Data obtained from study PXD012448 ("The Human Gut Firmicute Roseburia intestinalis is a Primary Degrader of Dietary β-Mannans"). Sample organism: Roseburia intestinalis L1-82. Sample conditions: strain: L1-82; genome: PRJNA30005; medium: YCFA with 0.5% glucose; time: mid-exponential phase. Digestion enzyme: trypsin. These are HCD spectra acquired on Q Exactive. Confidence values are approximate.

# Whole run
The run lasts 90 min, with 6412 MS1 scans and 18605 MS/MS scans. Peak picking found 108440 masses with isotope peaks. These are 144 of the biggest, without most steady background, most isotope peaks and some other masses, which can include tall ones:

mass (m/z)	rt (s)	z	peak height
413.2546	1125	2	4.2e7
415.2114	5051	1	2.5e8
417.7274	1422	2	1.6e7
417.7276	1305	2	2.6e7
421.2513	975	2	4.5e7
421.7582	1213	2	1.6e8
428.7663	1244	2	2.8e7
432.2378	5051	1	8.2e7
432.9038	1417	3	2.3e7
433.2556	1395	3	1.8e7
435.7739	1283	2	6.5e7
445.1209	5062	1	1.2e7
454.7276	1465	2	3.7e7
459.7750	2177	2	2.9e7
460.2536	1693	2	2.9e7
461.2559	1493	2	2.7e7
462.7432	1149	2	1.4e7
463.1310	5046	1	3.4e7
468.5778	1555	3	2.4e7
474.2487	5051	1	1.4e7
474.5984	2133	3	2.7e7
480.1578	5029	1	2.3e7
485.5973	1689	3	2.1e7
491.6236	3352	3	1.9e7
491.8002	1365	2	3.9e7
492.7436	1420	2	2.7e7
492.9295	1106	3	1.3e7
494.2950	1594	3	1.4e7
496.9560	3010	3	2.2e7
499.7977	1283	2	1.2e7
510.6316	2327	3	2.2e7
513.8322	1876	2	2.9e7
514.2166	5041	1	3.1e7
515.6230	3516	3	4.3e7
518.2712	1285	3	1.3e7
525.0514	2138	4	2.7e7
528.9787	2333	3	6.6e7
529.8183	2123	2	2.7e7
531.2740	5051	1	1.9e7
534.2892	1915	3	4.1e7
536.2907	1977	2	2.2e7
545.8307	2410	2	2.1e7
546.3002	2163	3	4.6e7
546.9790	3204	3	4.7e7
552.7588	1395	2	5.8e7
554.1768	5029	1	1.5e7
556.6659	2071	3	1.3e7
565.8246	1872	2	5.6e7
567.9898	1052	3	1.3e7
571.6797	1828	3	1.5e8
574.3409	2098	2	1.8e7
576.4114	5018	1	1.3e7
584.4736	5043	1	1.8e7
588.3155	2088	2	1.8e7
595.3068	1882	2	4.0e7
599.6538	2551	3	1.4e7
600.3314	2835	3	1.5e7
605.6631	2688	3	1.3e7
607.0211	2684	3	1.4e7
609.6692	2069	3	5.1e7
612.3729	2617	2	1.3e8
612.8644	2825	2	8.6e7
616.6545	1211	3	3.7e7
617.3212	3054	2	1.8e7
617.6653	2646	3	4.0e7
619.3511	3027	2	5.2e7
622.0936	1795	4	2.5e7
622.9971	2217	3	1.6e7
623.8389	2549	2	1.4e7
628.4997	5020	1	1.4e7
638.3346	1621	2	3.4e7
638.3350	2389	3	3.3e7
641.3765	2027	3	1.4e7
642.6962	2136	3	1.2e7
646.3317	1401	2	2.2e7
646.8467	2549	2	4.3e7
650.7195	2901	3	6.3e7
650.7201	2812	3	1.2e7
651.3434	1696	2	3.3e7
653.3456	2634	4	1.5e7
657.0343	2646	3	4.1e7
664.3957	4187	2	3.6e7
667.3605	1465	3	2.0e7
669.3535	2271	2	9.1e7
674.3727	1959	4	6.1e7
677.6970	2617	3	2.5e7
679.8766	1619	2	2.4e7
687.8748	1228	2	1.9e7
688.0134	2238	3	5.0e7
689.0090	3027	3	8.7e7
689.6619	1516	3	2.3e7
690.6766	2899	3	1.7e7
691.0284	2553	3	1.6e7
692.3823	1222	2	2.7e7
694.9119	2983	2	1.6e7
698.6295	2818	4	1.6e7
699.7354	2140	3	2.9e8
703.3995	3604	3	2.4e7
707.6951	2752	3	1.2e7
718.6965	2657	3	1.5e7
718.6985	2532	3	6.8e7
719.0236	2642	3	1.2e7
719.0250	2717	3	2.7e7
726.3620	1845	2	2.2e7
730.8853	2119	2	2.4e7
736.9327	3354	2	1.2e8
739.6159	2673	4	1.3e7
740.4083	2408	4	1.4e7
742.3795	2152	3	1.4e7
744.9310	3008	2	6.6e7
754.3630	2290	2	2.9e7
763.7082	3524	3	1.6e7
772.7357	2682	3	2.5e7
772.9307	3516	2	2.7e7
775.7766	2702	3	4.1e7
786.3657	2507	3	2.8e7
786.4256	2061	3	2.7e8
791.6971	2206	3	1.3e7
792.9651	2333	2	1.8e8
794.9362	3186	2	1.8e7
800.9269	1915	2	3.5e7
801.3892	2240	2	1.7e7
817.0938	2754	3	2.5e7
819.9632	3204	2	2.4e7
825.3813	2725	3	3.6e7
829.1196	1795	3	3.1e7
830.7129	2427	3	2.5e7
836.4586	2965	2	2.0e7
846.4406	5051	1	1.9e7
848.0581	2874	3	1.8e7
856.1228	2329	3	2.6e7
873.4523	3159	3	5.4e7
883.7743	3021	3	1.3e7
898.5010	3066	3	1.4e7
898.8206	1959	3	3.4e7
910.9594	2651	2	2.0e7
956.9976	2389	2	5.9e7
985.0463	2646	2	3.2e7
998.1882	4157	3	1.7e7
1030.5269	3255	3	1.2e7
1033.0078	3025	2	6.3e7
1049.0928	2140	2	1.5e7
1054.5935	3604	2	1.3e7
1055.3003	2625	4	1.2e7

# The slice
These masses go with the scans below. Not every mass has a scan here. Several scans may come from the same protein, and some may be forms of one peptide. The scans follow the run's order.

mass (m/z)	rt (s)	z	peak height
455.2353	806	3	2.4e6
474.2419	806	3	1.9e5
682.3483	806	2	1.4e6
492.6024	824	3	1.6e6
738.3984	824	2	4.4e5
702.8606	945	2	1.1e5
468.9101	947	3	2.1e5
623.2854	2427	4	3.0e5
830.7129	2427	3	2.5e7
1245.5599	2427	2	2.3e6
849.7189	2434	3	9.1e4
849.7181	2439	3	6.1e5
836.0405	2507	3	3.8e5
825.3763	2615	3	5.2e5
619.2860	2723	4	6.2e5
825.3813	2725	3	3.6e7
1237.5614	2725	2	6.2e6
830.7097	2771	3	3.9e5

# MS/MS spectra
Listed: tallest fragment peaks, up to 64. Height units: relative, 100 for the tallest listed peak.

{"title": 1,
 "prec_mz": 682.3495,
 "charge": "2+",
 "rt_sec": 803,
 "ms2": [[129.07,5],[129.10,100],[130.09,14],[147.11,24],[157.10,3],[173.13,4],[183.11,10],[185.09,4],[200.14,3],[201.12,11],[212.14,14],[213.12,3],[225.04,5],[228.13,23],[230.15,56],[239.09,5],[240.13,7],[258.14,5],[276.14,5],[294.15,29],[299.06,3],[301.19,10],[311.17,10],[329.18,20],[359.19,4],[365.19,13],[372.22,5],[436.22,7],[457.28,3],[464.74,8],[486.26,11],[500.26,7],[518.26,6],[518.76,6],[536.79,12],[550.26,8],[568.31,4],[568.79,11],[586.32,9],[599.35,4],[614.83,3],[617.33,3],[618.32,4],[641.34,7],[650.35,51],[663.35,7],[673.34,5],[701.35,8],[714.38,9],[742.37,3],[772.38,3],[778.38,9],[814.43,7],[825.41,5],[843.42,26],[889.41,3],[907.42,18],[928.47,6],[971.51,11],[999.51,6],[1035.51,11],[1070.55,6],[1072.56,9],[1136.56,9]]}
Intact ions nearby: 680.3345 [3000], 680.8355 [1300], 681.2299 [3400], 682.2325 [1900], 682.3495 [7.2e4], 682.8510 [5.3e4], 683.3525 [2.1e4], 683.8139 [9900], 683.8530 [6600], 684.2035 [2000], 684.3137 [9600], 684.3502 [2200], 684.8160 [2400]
Fragment assignments: y1 +K = 147.11 | y2 +M[Oxidation] = 294.15 | y3 +A = 365.19 | y4 +A = 436.22 | y5 +N = 550.26 | y6 +I = 663.35 | y7 +D = 778.38 | y8 +E = 907.42 | y9 +K = 1035.51 | y9++ = 518.26 | y10 +T = 1136.56 | y10++ = 568.79 | y11++ +V = 618.32 | b2 +AG = 129.07 | b3 +V = 228.13 | b4 +T = 329.18 | b5 +K = 457.28 | b6 +E = 586.32 | b7 +D = 701.35 | b8 +I = 814.43 | b9 +N = 928.47 | b9++ = 464.74 | b10 +A = 999.51 | b10++ = 500.26 | b11 +A = 1070.55 | y1-H2O = 129.10 | y1-NH3 = 130.09 | y2-CH4SO = 230.15 | y2-H2O = 276.14 | y4-CH4SO = 372.22 | y5-CH4SO = 486.26 | y6-CH4SO = 599.35 | y7-CH4SO = 714.38 | y8-CH4SO = 843.42 | y8-H2O = 889.41 | y10-CH4SO = 1072.56 | y10-CH4SO++ = 536.79 | b4-H2O = 311.17 | b6-H2O = 568.31 | a3 = 200.14 | a4 = 301.19 | a10 = 971.51 | prec-CH4SO++ = 650.35 | prec-H2O++ = 673.34 | int. GV = 157.10 | int. VT-CO = 173.13 | int. VT-H2O = 183.11 | int. VT = 201.12 | int. KE-H2O = 240.13 | int. KE = 258.14 | int. TKE = 359.19 | y9++ isotope = 518.76
Peptide candidates:
1. AGVTKEDINAAM[Oxidation]K (prob. 99%)

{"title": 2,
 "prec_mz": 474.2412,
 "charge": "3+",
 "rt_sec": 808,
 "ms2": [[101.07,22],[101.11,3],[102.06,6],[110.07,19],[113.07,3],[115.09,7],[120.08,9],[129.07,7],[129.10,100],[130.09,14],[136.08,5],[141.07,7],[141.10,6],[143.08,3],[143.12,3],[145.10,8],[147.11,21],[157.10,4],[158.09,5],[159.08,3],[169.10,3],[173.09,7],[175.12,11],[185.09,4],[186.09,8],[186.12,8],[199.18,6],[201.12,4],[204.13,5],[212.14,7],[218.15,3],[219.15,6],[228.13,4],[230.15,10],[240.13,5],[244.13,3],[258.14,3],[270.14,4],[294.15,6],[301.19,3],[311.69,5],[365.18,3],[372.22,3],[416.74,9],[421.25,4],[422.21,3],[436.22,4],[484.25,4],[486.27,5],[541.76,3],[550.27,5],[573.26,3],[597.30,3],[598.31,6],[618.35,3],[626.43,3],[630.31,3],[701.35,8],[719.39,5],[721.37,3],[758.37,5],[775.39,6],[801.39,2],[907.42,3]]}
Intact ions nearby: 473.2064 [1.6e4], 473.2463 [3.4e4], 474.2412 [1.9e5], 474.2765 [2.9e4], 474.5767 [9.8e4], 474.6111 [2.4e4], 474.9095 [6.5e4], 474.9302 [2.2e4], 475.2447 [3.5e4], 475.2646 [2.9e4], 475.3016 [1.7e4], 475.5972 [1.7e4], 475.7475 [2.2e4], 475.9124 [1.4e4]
Compared with scan 1, this peptide measures about 57.02 Da heavier. The peaks in common include scan 1's b2, b3, y1, y2, y3, y4, y5 and y8. Shifted by that mass, divided by the ion's charge: scan 1's b7 to 758.37, y10++ to 597.30.
Fragment assignments: y1 +K = 147.11 | y2 +M[Oxidation] = 294.15 | y3 +A = 365.18 | y4 +A = 436.22 | y5 +N = 550.27 | y8 +EDI = 907.42 | y10++ +TK[Carbamidomethyl] = 597.30 | b2 +AG = 129.07 | b3 +V = 228.13 | b7 = 758.37 | y1-H2O = 129.10 | y1-NH3 = 130.09 | y2-CH4SO = 230.15 | y3-CH4SO = 301.19 | y4-CH4SO = 372.22 | y5-CH4SO = 486.27 | b9-H2O++ = 484.25 | a2 = 101.07 | int. GVT-H2O = 240.13 | int. GVT = 258.14 | imm. K = 101.11 | imm. E = 102.06
Peptide candidates:
1. AGVTK[Carbamidomethyl]EDINAAM[Oxidation]K (prob. 65%)
2. [Carbamidomethyl]-AGVTKEDINAAM[Oxidation]K (prob. 10%)
The fragments leave the site open.

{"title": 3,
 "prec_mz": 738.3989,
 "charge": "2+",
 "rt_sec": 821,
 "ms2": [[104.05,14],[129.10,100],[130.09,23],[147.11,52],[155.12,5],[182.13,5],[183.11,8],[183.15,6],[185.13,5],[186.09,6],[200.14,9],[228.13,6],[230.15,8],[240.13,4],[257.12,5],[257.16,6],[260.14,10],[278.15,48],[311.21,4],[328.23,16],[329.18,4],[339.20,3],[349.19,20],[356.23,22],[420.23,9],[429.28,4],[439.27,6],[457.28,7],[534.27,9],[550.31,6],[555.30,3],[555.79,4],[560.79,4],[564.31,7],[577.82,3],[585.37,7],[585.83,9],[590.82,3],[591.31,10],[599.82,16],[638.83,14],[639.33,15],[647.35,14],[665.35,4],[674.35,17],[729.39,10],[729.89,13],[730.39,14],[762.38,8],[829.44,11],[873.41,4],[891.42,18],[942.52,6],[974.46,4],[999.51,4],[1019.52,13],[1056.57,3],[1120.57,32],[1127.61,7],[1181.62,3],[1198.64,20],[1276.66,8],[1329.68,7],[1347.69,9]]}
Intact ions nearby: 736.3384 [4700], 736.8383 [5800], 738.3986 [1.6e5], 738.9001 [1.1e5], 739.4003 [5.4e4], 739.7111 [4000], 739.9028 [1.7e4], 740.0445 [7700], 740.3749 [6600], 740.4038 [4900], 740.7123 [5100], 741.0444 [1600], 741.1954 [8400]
Fragment assignments: y1 +K = 147.11 | y2 +M = 278.15 | y3 +A = 349.19 | y4 +A = 420.23 | y5 +N = 534.27 | y6 +I = 647.35 | y7 +D = 762.38 | y8 +E = 891.42 | y9 +K = 1019.52 | y10 +T = 1120.57 | y10++ = 560.79 | y12 +GV = 1276.66 | y12++ = 638.83 | y13 +A = 1347.69 | y13++ = 674.35 | b2 +KA = 200.14 | b3 +G = 257.16 | b4 +V = 356.23 | b5 +T = 457.28 | b6 +K = 585.37 | b8 +ED = 829.44 | b9 +I = 942.52 | b10 +N = 1056.57 | b11 +A = 1127.61 | b11++ = 564.31 | b12 +A = 1198.64 | b12++ = 599.82 | b13 +M = 1329.68 | b13++ = 665.35 | y1-H2O = 129.10 | y1-NH3 = 130.09 | y2-H2O = 260.14 | y8-H2O = 873.41 | b2-H2O = 182.13 | b2-NH3 = 183.11 | b3-NH3 = 240.13 | b4-NH3 = 339.20 | b5-H2O = 439.27 | b11-H2O++ = 555.30 | b11-NH3++ = 555.79 | b12-NH3 = 1181.62 | b12-H2O++ = 590.82 | b12-NH3++ = 591.31 | a4 = 328.23 | a5 = 429.28 | prec-H2O++ = 729.39 | prec-NH3++ = 729.89 | int. NA = 186.09 | int. IN = 228.13 | int. TK = 230.15 | int. NAA = 257.12 | int. AGVT = 329.18 | imm. M = 104.05 | y12++ isotope = 639.33 | prec-NH3++ isotope = 730.39
Peptide candidates:
1. KAGVTKEDINAAMK (prob. 99%)

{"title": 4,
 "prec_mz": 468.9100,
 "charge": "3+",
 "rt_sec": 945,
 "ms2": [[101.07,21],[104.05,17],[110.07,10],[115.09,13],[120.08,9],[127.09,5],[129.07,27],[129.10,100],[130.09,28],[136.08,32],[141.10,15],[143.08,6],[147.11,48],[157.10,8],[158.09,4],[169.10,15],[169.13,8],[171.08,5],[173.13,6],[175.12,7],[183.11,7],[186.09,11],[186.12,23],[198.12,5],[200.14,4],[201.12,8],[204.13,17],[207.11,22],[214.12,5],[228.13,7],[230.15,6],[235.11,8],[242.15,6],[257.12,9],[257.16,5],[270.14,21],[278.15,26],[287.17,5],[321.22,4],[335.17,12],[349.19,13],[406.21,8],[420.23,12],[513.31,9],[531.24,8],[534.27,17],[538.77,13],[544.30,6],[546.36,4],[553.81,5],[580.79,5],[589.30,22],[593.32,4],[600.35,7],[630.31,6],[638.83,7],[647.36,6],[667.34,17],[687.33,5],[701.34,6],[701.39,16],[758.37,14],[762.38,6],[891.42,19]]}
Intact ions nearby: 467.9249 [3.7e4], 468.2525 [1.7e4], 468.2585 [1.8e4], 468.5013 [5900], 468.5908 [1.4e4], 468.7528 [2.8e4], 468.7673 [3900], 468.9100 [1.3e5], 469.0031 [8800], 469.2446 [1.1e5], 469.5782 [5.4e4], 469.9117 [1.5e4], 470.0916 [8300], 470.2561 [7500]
Against scan 1, this peptide measures about 41.02 Da heavier. Recurring here: scan 1's b2, b3 and y1. Shifted by that mass, divided by the ion's charge: scan 1's y9++ to 538.77, y10++ to 589.30, y11++ to 638.83.
Fragment assignments: y1 +K = 147.11 | y2 +M = 278.15 | y3 +A = 349.19 | y4 +A = 420.23 | y5 +N = 534.27 | y6 +I = 647.36 | y7 +D = 762.38 | y8 +E = 891.42 | y9++ +K[Carbamidomethyl] = 538.77 | y10++ +T = 589.30 | y11++ +V = 638.83 | y12++ +G = 667.34 | b2 +AG = 129.07 | b3 +V = 228.13 | b7 = 758.37 | y1-H2O = 129.10 | y1-NH3 = 130.09 | y10-NH3++ = 580.79 | a2 = 101.07 | a3 = 200.14 | int. AA-CO = 115.09 | int. AA = 143.08 | int. GV = 157.10 | int. NA-CO = 158.09 | int. VT-CO = 173.13 | int. VT-H2O = 183.11 | int. NA = 186.09 | int. VT = 201.12 | int. NAA = 257.12 | int. TK[Carbamidomethyl] = 287.17 | int. TK[Carbamidomethyl]ED = 531.24 | imm. M = 104.05
Peptide candidates:
1. AGVTK[Carbamidomethyl]EDINAAMK (prob. 75%)

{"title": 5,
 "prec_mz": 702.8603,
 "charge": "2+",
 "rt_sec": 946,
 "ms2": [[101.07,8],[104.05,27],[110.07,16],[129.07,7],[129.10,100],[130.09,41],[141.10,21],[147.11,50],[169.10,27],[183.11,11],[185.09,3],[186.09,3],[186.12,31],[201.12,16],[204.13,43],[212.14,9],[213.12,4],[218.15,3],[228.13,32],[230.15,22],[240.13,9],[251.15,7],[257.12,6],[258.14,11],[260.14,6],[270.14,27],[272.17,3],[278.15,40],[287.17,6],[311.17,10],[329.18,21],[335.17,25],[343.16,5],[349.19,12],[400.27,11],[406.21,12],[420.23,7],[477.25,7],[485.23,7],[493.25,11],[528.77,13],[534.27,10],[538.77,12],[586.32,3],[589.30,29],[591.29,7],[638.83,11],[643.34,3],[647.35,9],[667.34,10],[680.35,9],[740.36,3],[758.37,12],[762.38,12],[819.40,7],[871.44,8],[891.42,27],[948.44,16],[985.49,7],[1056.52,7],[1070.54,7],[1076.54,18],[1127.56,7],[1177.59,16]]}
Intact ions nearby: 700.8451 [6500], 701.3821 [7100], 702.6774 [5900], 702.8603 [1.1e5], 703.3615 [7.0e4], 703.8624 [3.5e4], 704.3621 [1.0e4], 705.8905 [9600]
Relative to scan 1, this peptide measures about 41.02 Da heavier. Recurring here: that scan's b2, b3, b4 and y1. Shifted by that mass, divided by the ion's charge: that scan's y9 to 1076.54, y9++ to 538.77, y10 to 1177.59, y10++ to 589.30, y11++ to 638.83.
Fragment assignments: y1 +K = 147.11 | y2 +M = 278.15 | y3 +A = 349.19 | y4 +A = 420.23 | y5 +N = 534.27 | y6 +I = 647.35 | y7 +D = 762.38 | y8 +E = 891.42 | y9 +K[Carbamidomethyl] = 1076.54 | y9++ = 538.77 | y10 +T = 1177.59 | y10++ = 589.30 | y11++ +V = 638.83 | y12++ +G = 667.34 | b2 +AG = 129.07 | b3 +V = 228.13 | b4 +T = 329.18 | b6 +K[Carbamidomethyl]E = 643.34 | b7 +D = 758.37 | b8 +I = 871.44 | b9 +N = 985.49 | b9++ = 493.25 | b10 +A = 1056.52 | b10++ = 528.77 | b11 +A = 1127.56 | y1-H2O = 129.10 | y1-NH3 = 130.09 | y2-H2O = 260.14 | b4-H2O = 311.17 | b7-H2O = 740.36 | a2 = 101.07 | int. VT-H2O = 183.11 | int. NA = 186.09 | int. VT = 201.12 | int. GVT-H2O = 240.13 | int. NAA = 257.12 | int. GVT = 258.14 | int. TK[Carbamidomethyl] = 287.17 | int. DIN = 343.16 | imm. M = 104.05
Peptide candidates:
1. AGVTK[Carbamidomethyl]EDINAAMK (prob. 65%)
2. AGVTKE[Carbamidomethyl]DINAAMK (prob. 10%)
The fragments leave the site open.

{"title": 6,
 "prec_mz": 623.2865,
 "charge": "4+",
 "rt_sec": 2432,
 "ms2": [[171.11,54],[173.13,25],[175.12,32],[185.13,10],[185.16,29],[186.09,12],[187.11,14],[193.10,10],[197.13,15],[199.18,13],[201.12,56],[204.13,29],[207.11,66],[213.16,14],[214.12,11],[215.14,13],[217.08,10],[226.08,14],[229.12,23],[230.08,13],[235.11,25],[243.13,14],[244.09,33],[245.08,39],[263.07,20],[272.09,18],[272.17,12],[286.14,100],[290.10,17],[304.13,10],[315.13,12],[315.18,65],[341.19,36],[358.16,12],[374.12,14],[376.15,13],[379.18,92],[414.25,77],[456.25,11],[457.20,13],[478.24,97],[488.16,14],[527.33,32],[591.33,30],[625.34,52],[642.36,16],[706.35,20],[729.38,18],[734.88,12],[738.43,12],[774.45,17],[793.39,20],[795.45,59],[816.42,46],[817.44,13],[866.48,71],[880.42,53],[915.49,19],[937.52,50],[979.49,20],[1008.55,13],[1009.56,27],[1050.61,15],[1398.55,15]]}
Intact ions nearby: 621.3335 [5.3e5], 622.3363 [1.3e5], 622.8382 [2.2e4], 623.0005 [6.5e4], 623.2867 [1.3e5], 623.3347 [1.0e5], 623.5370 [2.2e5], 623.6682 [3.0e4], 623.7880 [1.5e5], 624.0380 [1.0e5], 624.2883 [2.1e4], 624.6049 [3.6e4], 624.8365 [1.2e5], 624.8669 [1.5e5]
Fragment assignments: y1 +R = 175.12 | y3 +GM[Oxidation] = 379.18 | y4 +V = 478.24 | y5 +I = 591.33 | y6 +D = 706.35 | y7 +S = 793.39 | y8 +S = 880.42 | y9 +V = 979.49 | b3 +AAA = 214.12 | b5 +NE = 457.20 | b13 = 1398.55 | y3-CH4SO = 315.18 | y4-CH4SO = 414.25 | y5-CH4SO = 527.33 | y6-CH4SO = 642.36 | y7-CH4SO = 729.38 | y8-CH4SO = 816.42 | y9-CH4SO = 915.49 | int. SSD-H2O = 272.09 | int. SSD = 290.10 | int. ANE = 315.13 | int. DEI = 358.16 | int. EDE = 374.12 | int. NEDE = 488.16
Peptide candidates:
1. AAANESFGYNEDEIVSSDIVGM[Oxidation]R (prob. 99%)
Another precursor seems to contribute: VADLGVDM[Oxidation]LAAGIGNIHGK/3 at m/z 623.00, with b2 = 171.11 | y2 = 204.13 | b3 = 286.14 | y3 = 341.19 | b5 = 456.25 | y6 = 625.34 | y7 = 738.43 | y8 = 795.45 | y9 = 866.48 | y10 = 937.52 | y11 = 1050.61

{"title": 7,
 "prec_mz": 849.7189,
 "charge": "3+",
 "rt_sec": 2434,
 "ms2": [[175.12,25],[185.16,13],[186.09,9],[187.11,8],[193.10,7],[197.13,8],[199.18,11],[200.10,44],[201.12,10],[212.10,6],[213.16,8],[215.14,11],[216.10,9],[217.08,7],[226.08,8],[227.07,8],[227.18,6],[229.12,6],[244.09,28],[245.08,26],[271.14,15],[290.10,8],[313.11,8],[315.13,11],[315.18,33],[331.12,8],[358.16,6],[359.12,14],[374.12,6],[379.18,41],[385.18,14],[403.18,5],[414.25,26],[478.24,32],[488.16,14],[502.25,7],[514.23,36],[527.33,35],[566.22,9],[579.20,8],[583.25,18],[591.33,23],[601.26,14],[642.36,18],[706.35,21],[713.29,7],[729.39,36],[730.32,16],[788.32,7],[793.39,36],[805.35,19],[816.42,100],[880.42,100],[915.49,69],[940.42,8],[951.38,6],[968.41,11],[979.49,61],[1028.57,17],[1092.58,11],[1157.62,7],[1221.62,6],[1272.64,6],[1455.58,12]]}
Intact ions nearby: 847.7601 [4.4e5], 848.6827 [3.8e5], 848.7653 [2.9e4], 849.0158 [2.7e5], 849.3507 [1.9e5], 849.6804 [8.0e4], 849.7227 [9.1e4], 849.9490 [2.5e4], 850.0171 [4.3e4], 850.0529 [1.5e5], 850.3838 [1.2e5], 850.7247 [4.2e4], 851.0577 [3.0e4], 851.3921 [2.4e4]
Against scan 6, the neutral mass is about 57.02 Da heavier. Shared peaks include that scan's y1, y3, y4, y5, y6, y7, y8 and y9. Moved by the same mass: scan 6's b3 to 271.14, b5 to 514.23, b13 to 1455.58.
Fragment assignments: y1 +R = 175.12 | y3 +GM[Oxidation] = 379.18 | y4 +V = 478.24 | y5 +I = 591.33 | y6 +D = 706.35 | y7 +S = 793.39 | y8 +S = 880.42 | y9 +V = 979.49 | y10 +I = 1092.58 | y11 +E = 1221.62 | b2 +[Carbamidomethyl]-AA = 200.10 | b3 +A = 271.14 | b4 +N = 385.18 | b5 +E = 514.23 | b6 +S = 601.26 | b8 +FG = 805.35 | b9 +Y = 968.41 | b13 = 1455.58 | y3-CH4SO = 315.18 | y4-CH4SO = 414.25 | y5-CH4SO = 527.33 | y6-CH4SO = 642.36 | y7-CH4SO = 729.39 | y8-CH4SO = 816.42 | y9-CH4SO = 915.49 | y10-CH4SO = 1028.57 | y11-CH4SO = 1157.62 | y12-CH4SO = 1272.64 | b6-H2O = 583.25 | b7-H2O = 730.32 | b8-NH3 = 788.32 | b9-NH3 = 951.38 | a9 = 940.42 | int. IV-CO = 185.16 | int. AN = 186.09 | int. VS = 187.11 | int. DI-CO = 201.12 | int. IV = 213.16 | int. NE-CO = 216.10 | int. ES = 217.08 | int. NE-H2O = 226.08 | int. ED-H2O = 227.07 | int. DI = 229.12 | int. NE = 244.09 | int. ED = 245.08 | int. SSD = 290.10 | int. NES-H2O = 313.11 | int. ANE = 315.13 | int. NES = 331.12 | int. DEI = 358.16 | int. NED = 359.12 | int. EDE = 374.12 | int. SSDI = 403.18 | int. NEDE = 488.16
Peptide candidates:
1. [Carbamidomethyl]-AAANESFGYNEDEIVSSDIVGM[Oxidation]R (prob. 75%)

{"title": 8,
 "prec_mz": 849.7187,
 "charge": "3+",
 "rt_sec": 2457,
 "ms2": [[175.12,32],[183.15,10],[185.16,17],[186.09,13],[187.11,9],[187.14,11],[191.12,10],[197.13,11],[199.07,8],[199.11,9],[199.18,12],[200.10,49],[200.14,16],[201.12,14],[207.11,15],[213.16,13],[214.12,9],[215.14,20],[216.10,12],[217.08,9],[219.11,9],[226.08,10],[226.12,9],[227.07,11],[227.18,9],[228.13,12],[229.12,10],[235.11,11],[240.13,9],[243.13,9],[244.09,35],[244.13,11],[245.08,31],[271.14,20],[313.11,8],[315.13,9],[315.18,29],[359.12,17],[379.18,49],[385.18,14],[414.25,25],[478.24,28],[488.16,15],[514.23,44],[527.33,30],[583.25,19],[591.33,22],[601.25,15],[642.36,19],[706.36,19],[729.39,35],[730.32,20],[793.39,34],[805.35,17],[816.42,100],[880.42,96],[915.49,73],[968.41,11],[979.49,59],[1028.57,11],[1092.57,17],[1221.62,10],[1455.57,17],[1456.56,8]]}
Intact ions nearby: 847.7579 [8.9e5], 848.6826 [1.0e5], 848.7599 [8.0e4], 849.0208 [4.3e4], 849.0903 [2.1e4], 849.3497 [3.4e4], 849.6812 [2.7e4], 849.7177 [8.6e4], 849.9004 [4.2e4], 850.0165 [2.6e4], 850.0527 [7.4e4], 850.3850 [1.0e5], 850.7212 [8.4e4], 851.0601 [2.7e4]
Relative to scan 6, the neutral mass is about 57.02 Da heavier. Recurring here: scan 6's y1, y3, y4, y5, y6, y7, y8 and y9. Moved by the same mass: scan 6's b3 to 271.14, b5 to 514.23, b13 to 1455.57.
Fragment assignments: y1 +R = 175.12 | y3 +GM[Oxidation] = 379.18 | y4 +V = 478.24 | y5 +I = 591.33 | y6 +D = 706.36 | y7 +S = 793.39 | y8 +S = 880.42 | y9 +V = 979.49 | y10 +I = 1092.57 | y11 +E = 1221.62 | b2 +[Carbamidomethyl]-AA = 200.10 | b3 +A = 271.14 | b4 +N = 385.18 | b5 +E = 514.23 | b6 +S = 601.25 | b8 +FG = 805.35 | b9 +Y = 968.41 | b13 = 1455.57 | y3-CH4SO = 315.18 | y4-CH4SO = 414.25 | y5-CH4SO = 527.33 | y6-CH4SO = 642.36 | y7-CH4SO = 729.39 | y8-CH4SO = 816.42 | y9-CH4SO = 915.49 | y10-CH4SO = 1028.57 | b6-H2O = 583.25 | b7-H2O = 730.32 | int. IV-CO = 185.16 | int. AN = 186.09 | int. VS = 187.11 | int. ES-H2O = 199.07 | int. DI-CO = 201.12 | int. SF-CO = 207.11 | int. IV = 213.16 | int. EI-CO = 215.14 | int. NE-CO = 216.10 | int. ES = 217.08 | int. NE-H2O = 226.08 | int. ED-H2O = 227.07 | int. DI = 229.12 | int. SF = 235.11 | int. EI = 243.13 | int. NE = 244.09 | int. ED = 245.08 | int. ANE = 315.13 | int. NED = 359.12 | int. NEDE = 488.16
Peptide candidates:
1. [Carbamidomethyl]-AAANESFGYNEDEIVSSDIVGM[Oxidation]R (prob. 75%)

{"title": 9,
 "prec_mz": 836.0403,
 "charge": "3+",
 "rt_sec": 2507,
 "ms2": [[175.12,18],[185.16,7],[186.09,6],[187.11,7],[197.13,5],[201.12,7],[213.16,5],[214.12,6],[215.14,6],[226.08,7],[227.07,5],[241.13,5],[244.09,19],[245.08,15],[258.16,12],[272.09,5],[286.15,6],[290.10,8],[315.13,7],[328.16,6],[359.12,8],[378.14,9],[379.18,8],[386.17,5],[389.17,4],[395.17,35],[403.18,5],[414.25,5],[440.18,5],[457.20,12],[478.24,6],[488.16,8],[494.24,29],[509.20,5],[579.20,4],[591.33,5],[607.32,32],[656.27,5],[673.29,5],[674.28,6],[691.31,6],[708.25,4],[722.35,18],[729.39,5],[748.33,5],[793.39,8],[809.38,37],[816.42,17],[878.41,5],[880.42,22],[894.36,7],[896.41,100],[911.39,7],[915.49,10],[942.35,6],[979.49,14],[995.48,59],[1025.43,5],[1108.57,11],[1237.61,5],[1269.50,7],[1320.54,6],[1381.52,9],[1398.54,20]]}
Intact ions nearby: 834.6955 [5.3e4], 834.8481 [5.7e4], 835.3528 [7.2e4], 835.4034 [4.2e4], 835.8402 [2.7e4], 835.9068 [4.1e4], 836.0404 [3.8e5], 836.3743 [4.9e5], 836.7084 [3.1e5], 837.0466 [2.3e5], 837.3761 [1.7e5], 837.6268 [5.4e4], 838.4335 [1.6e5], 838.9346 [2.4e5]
Compared with scan 6, the neutral mass is about 15.98 Da heavier. Recurring here: that scan's b3, b5, b13 and y1. Shifted by that mass: that scan's y4 to 494.24, y5 to 607.32, y6 to 722.35, y7 to 809.38, y8 to 896.41.
Fragment assignments: y1 +R = 175.12 | y3 +GM[Dioxidation] = 395.17 | y4 +V = 494.24 | y5 +I = 607.32 | y6 +D = 722.35 | y7 +S = 809.38 | y8 +S = 896.41 | y9 +V = 995.48 | y10 +I = 1108.57 | y11 +E = 1237.61 | b3 +AAA = 214.12 | b4 +N = 328.16 | b5 +E = 457.20 | b7 +SF = 691.31 | b8 +G = 748.33 | b9 +Y = 911.39 | b10 +N = 1025.43 | b12 +ED = 1269.50 | b13 +E = 1398.54 | y3-NH3 = 378.14 | y8-H2O = 878.41 | b5-NH3 = 440.18 | b7-H2O = 673.29 | b7-NH3 = 674.28 | b9-NH3 = 894.36 | b13-NH3 = 1381.52 | int. IV-CO = 185.16 | int. AN = 186.09 | int. VS = 187.11 | int. IV = 213.16 | int. NE-H2O = 226.08 | int. ED-H2O = 227.07 | int. NE = 244.09 | int. ED = 245.08 | int. SSD-H2O = 272.09 | int. SSD = 290.10 | int. ANE = 315.13 | int. NED = 359.12 | int. AANE = 386.17 | int. VSSD = 389.17 | int. SSDI = 403.18 | int. NEDE = 488.16
Peptide candidates:
1. AAANESFGYNEDEIVSSDIVGM[Dioxidation]R (prob. 85%)

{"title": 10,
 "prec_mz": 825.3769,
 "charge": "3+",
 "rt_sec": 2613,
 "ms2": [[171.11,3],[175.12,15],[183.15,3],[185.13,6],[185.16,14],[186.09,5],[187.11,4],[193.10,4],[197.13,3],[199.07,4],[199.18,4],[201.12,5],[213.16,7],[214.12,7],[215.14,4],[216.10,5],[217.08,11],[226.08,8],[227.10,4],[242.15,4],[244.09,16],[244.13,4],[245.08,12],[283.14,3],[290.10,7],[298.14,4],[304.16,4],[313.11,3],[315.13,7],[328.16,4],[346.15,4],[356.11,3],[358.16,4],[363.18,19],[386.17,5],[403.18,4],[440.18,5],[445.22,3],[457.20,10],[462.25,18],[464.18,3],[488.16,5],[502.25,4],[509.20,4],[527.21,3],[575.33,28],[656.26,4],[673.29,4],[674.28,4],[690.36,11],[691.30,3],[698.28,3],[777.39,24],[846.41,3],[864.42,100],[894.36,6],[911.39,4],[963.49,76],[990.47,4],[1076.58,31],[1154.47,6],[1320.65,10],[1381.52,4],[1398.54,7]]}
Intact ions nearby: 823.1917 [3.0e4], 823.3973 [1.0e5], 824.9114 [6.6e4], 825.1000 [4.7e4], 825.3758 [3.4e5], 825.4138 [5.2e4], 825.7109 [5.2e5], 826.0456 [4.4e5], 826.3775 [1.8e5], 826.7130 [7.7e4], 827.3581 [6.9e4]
Against scan 6, this peptide measures about 16.01 Da lighter. Recurring here: scan 6's b3, b5, b13 and y1. Shifted by that mass: that scan's y5 to 575.33, y6 to 690.36, y7 to 777.39, y8 to 864.42, y9 to 963.49.
Fragment assignments: y1 +R = 175.12 | y3 +GM = 363.18 | y4 +V = 462.25 | y5 +I = 575.33 | y6 +D = 690.36 | y7 +S = 777.39 | y8 +S = 864.42 | y9 +V = 963.49 | y10 +I = 1076.58 | y12 +DE = 1320.65 | b3 +AAA = 214.12 | b4 +N = 328.16 | b5 +E = 457.20 | b7 +SF = 691.30 | b9 +GY = 911.39 | b11 +NE = 1154.47 | b13 +DE = 1398.54 | y3-NH3 = 346.15 | y4-NH3 = 445.22 | y8-H2O = 846.41 | b5-NH3 = 440.18 | b6-NH3 = 527.21 | b7-H2O = 673.29 | b7-NH3 = 674.28 | b9-NH3 = 894.36 | b13-NH3 = 1381.52 | int. IV-CO = 185.16 | int. AN = 186.09 | int. VS = 187.11 | int. ES-H2O = 199.07 | int. IV = 213.16 | int. NE-CO = 216.10 | int. ES = 217.08 | int. NE-H2O = 226.08 | int. NE = 244.09 | int. ED = 245.08 | int. SSD = 290.10 | int. ANE = 315.13 | int. DEI = 358.16 | int. AANE = 386.17 | int. SSDI = 403.18 | int. GYNE = 464.18 | int. NEDE = 488.16
Peptide candidates:
1. AAANESFGYNEDEIVSSDIVGMR (prob. 99%)

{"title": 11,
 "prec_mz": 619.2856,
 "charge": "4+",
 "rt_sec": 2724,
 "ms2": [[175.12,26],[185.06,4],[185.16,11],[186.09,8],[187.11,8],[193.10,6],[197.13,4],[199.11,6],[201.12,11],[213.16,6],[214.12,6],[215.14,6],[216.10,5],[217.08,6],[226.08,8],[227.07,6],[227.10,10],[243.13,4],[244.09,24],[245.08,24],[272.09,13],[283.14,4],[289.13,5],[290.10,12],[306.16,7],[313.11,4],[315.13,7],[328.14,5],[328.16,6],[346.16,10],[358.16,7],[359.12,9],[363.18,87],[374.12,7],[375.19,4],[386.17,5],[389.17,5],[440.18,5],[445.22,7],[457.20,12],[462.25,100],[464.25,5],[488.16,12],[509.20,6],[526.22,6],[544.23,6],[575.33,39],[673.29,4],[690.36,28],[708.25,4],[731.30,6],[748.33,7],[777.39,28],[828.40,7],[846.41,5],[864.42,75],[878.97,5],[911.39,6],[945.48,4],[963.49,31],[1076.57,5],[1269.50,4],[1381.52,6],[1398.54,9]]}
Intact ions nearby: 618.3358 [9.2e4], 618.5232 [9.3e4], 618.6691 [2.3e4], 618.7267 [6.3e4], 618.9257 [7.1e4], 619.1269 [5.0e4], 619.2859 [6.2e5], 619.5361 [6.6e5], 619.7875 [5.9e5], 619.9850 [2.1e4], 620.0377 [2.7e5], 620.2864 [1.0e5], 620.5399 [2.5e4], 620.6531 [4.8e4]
The same neutral mass as scan 10, at another charge, but 2 min later. The peaks in common include that scan's y3, y4, y5, y6, y7, y8, y9 and y10.
Fragment assignments: y1 +R = 175.12 | y2 +M = 306.16 | y3 +G = 363.18 | y4 +V = 462.25 | y5 +I = 575.33 | y6 +D = 690.36 | y7 +S = 777.39 | y8 +S = 864.42 | y9 +V = 963.49 | y10 +I = 1076.57 | b3 +AAA = 214.12 | b4 +N = 328.16 | b5 +E = 457.20 | b6 +S = 544.23 | b8 +FG = 748.33 | b9 +Y = 911.39 | b12 +NED = 1269.50 | b13 +E = 1398.54 | y2-NH3 = 289.13 | y3-NH3 = 346.16 | y4-NH3 = 445.22 | y8-H2O = 846.41 | y9-H2O = 945.48 | b5-NH3 = 440.18 | b6-H2O = 526.22 | b7-H2O = 673.29 | b8-NH3 = 731.30 | b13-NH3 = 1381.52 | int. IV-CO = 185.16 | int. AN = 186.09 | int. VS = 187.11 | int. IV = 213.16 | int. EI-CO = 215.14 | int. NE-CO = 216.10 | int. ES = 217.08 | int. NE-H2O = 226.08 | int. ED-H2O = 227.07 | int. EI = 243.13 | int. NE = 244.09 | int. ED = 245.08 | int. SSD-H2O = 272.09 | int. SSD = 290.10 | int. ANE = 315.13 | int. DEI = 358.16 | int. NED = 359.12 | int. EDE = 374.12 | int. AANE = 386.17 | int. VSSD = 389.17 | int. NEDE = 488.16
Peptide candidates:
1. AAANESFGYNEDEIVSSDIVGMR (prob. 99%)

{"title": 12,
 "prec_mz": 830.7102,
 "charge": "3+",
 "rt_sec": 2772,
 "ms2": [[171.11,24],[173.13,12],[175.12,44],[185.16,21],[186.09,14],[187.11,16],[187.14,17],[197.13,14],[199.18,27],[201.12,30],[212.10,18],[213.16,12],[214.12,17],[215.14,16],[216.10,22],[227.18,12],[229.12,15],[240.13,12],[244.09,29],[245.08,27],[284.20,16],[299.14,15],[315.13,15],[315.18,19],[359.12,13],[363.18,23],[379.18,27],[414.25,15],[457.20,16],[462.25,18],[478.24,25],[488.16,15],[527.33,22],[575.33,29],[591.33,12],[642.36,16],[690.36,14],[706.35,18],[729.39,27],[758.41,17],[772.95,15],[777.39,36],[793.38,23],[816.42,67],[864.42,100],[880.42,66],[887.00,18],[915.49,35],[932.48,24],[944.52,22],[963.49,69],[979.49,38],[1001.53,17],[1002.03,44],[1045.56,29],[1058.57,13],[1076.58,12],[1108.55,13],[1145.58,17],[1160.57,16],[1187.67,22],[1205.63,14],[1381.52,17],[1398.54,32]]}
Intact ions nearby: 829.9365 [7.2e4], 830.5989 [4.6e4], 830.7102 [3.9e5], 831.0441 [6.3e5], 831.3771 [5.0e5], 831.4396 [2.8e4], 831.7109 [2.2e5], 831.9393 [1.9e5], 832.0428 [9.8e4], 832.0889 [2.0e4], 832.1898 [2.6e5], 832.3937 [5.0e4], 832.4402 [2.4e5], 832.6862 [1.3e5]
Same neutral mass as scan 6, in a different charge state, but 6 min later. Recurring here: scan 6's y1, y3, y4, y5, y6, y7, y8 and y9.
Fragment assignments: y1 +R = 175.12 | y3 +GM[Oxidation] = 379.18 | y4 +V = 478.24 | y5 +I = 591.33 | y6 +D = 706.35 | y7 +S = 793.38 | y8 +S = 880.42 | y9 +V = 979.49 | b3 +AAA = 214.12 | b5 +NE = 457.20 | b13 = 1398.54 | y3-CH4SO = 315.18 | y4-CH4SO = 414.25 | y5-CH4SO = 527.33 | y6-CH4SO = 642.36 | y7-CH4SO = 729.39 | y8-CH4SO = 816.42 | y9-CH4SO = 915.49 | b13-NH3 = 1381.52 | int. ANE = 315.13 | int. NED = 359.12 | int. NEDE = 488.16
Peptide candidates:
1. AAANESFGYNEDEIVSSDIVGM[Oxidation]R (prob. 99%)

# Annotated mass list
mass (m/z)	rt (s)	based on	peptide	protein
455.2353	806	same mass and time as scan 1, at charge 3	AGVTKEDINAAM[Oxidation]K	gap
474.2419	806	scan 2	AGVTK[Carbamidomethyl]EDINAAM[Oxidation]K (uncertain)	gap, if the peptide is right
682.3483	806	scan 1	AGVTKEDINAAM[Oxidation]K	gap
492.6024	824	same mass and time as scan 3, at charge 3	KAGVTKEDINAAMK	gap
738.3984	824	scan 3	KAGVTKEDINAAMK	gap
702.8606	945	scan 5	AGVTK[Carbamidomethyl]EDINAAMK (uncertain)	gap, if the peptide is right
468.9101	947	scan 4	AGVTK[Carbamidomethyl]EDINAAMK (uncertain)	gap, if the peptide is right
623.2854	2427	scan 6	AAANESFGYNEDEIVSSDIVGM[Oxidation]R	gap
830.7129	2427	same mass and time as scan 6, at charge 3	AAANESFGYNEDEIVSSDIVGM[Oxidation]R	gap
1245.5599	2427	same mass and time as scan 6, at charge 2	AAANESFGYNEDEIVSSDIVGM[Oxidation]R	gap
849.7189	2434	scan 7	[Carbamidomethyl]-AAANESFGYNEDEIVSSDIVGM[Oxidation]R (uncertain)	gap, if the peptide is right
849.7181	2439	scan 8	[Carbamidomethyl]-AAANESFGYNEDEIVSSDIVGM[Oxidation]R (uncertain)	gap, if the peptide is right
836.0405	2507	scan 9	AAANESFGYNEDEIVSSDIVGM[Dioxidation]R	gap
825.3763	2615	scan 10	AAANESFGYNEDEIVSSDIVGMR	gap
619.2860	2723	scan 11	AAANESFGYNEDEIVSSDIVGMR	gap
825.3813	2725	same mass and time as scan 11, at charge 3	AAANESFGYNEDEIVSSDIVGMR	gap
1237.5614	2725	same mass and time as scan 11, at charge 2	AAANESFGYNEDEIVSSDIVGMR	gap
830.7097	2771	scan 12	AAANESFGYNEDEIVSSDIVGM[Oxidation]R	gap

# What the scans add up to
- Scans 1, 3, 6, 9, 10, 11 and 12: 3 peptides of Glyceraldehyde-3-phosphate dehydrogenase (gap, C7GDN3). These scans cover residues 253-289 of its 338 residues. Scans 2, 4, 5, 7 and 8 may belong here too.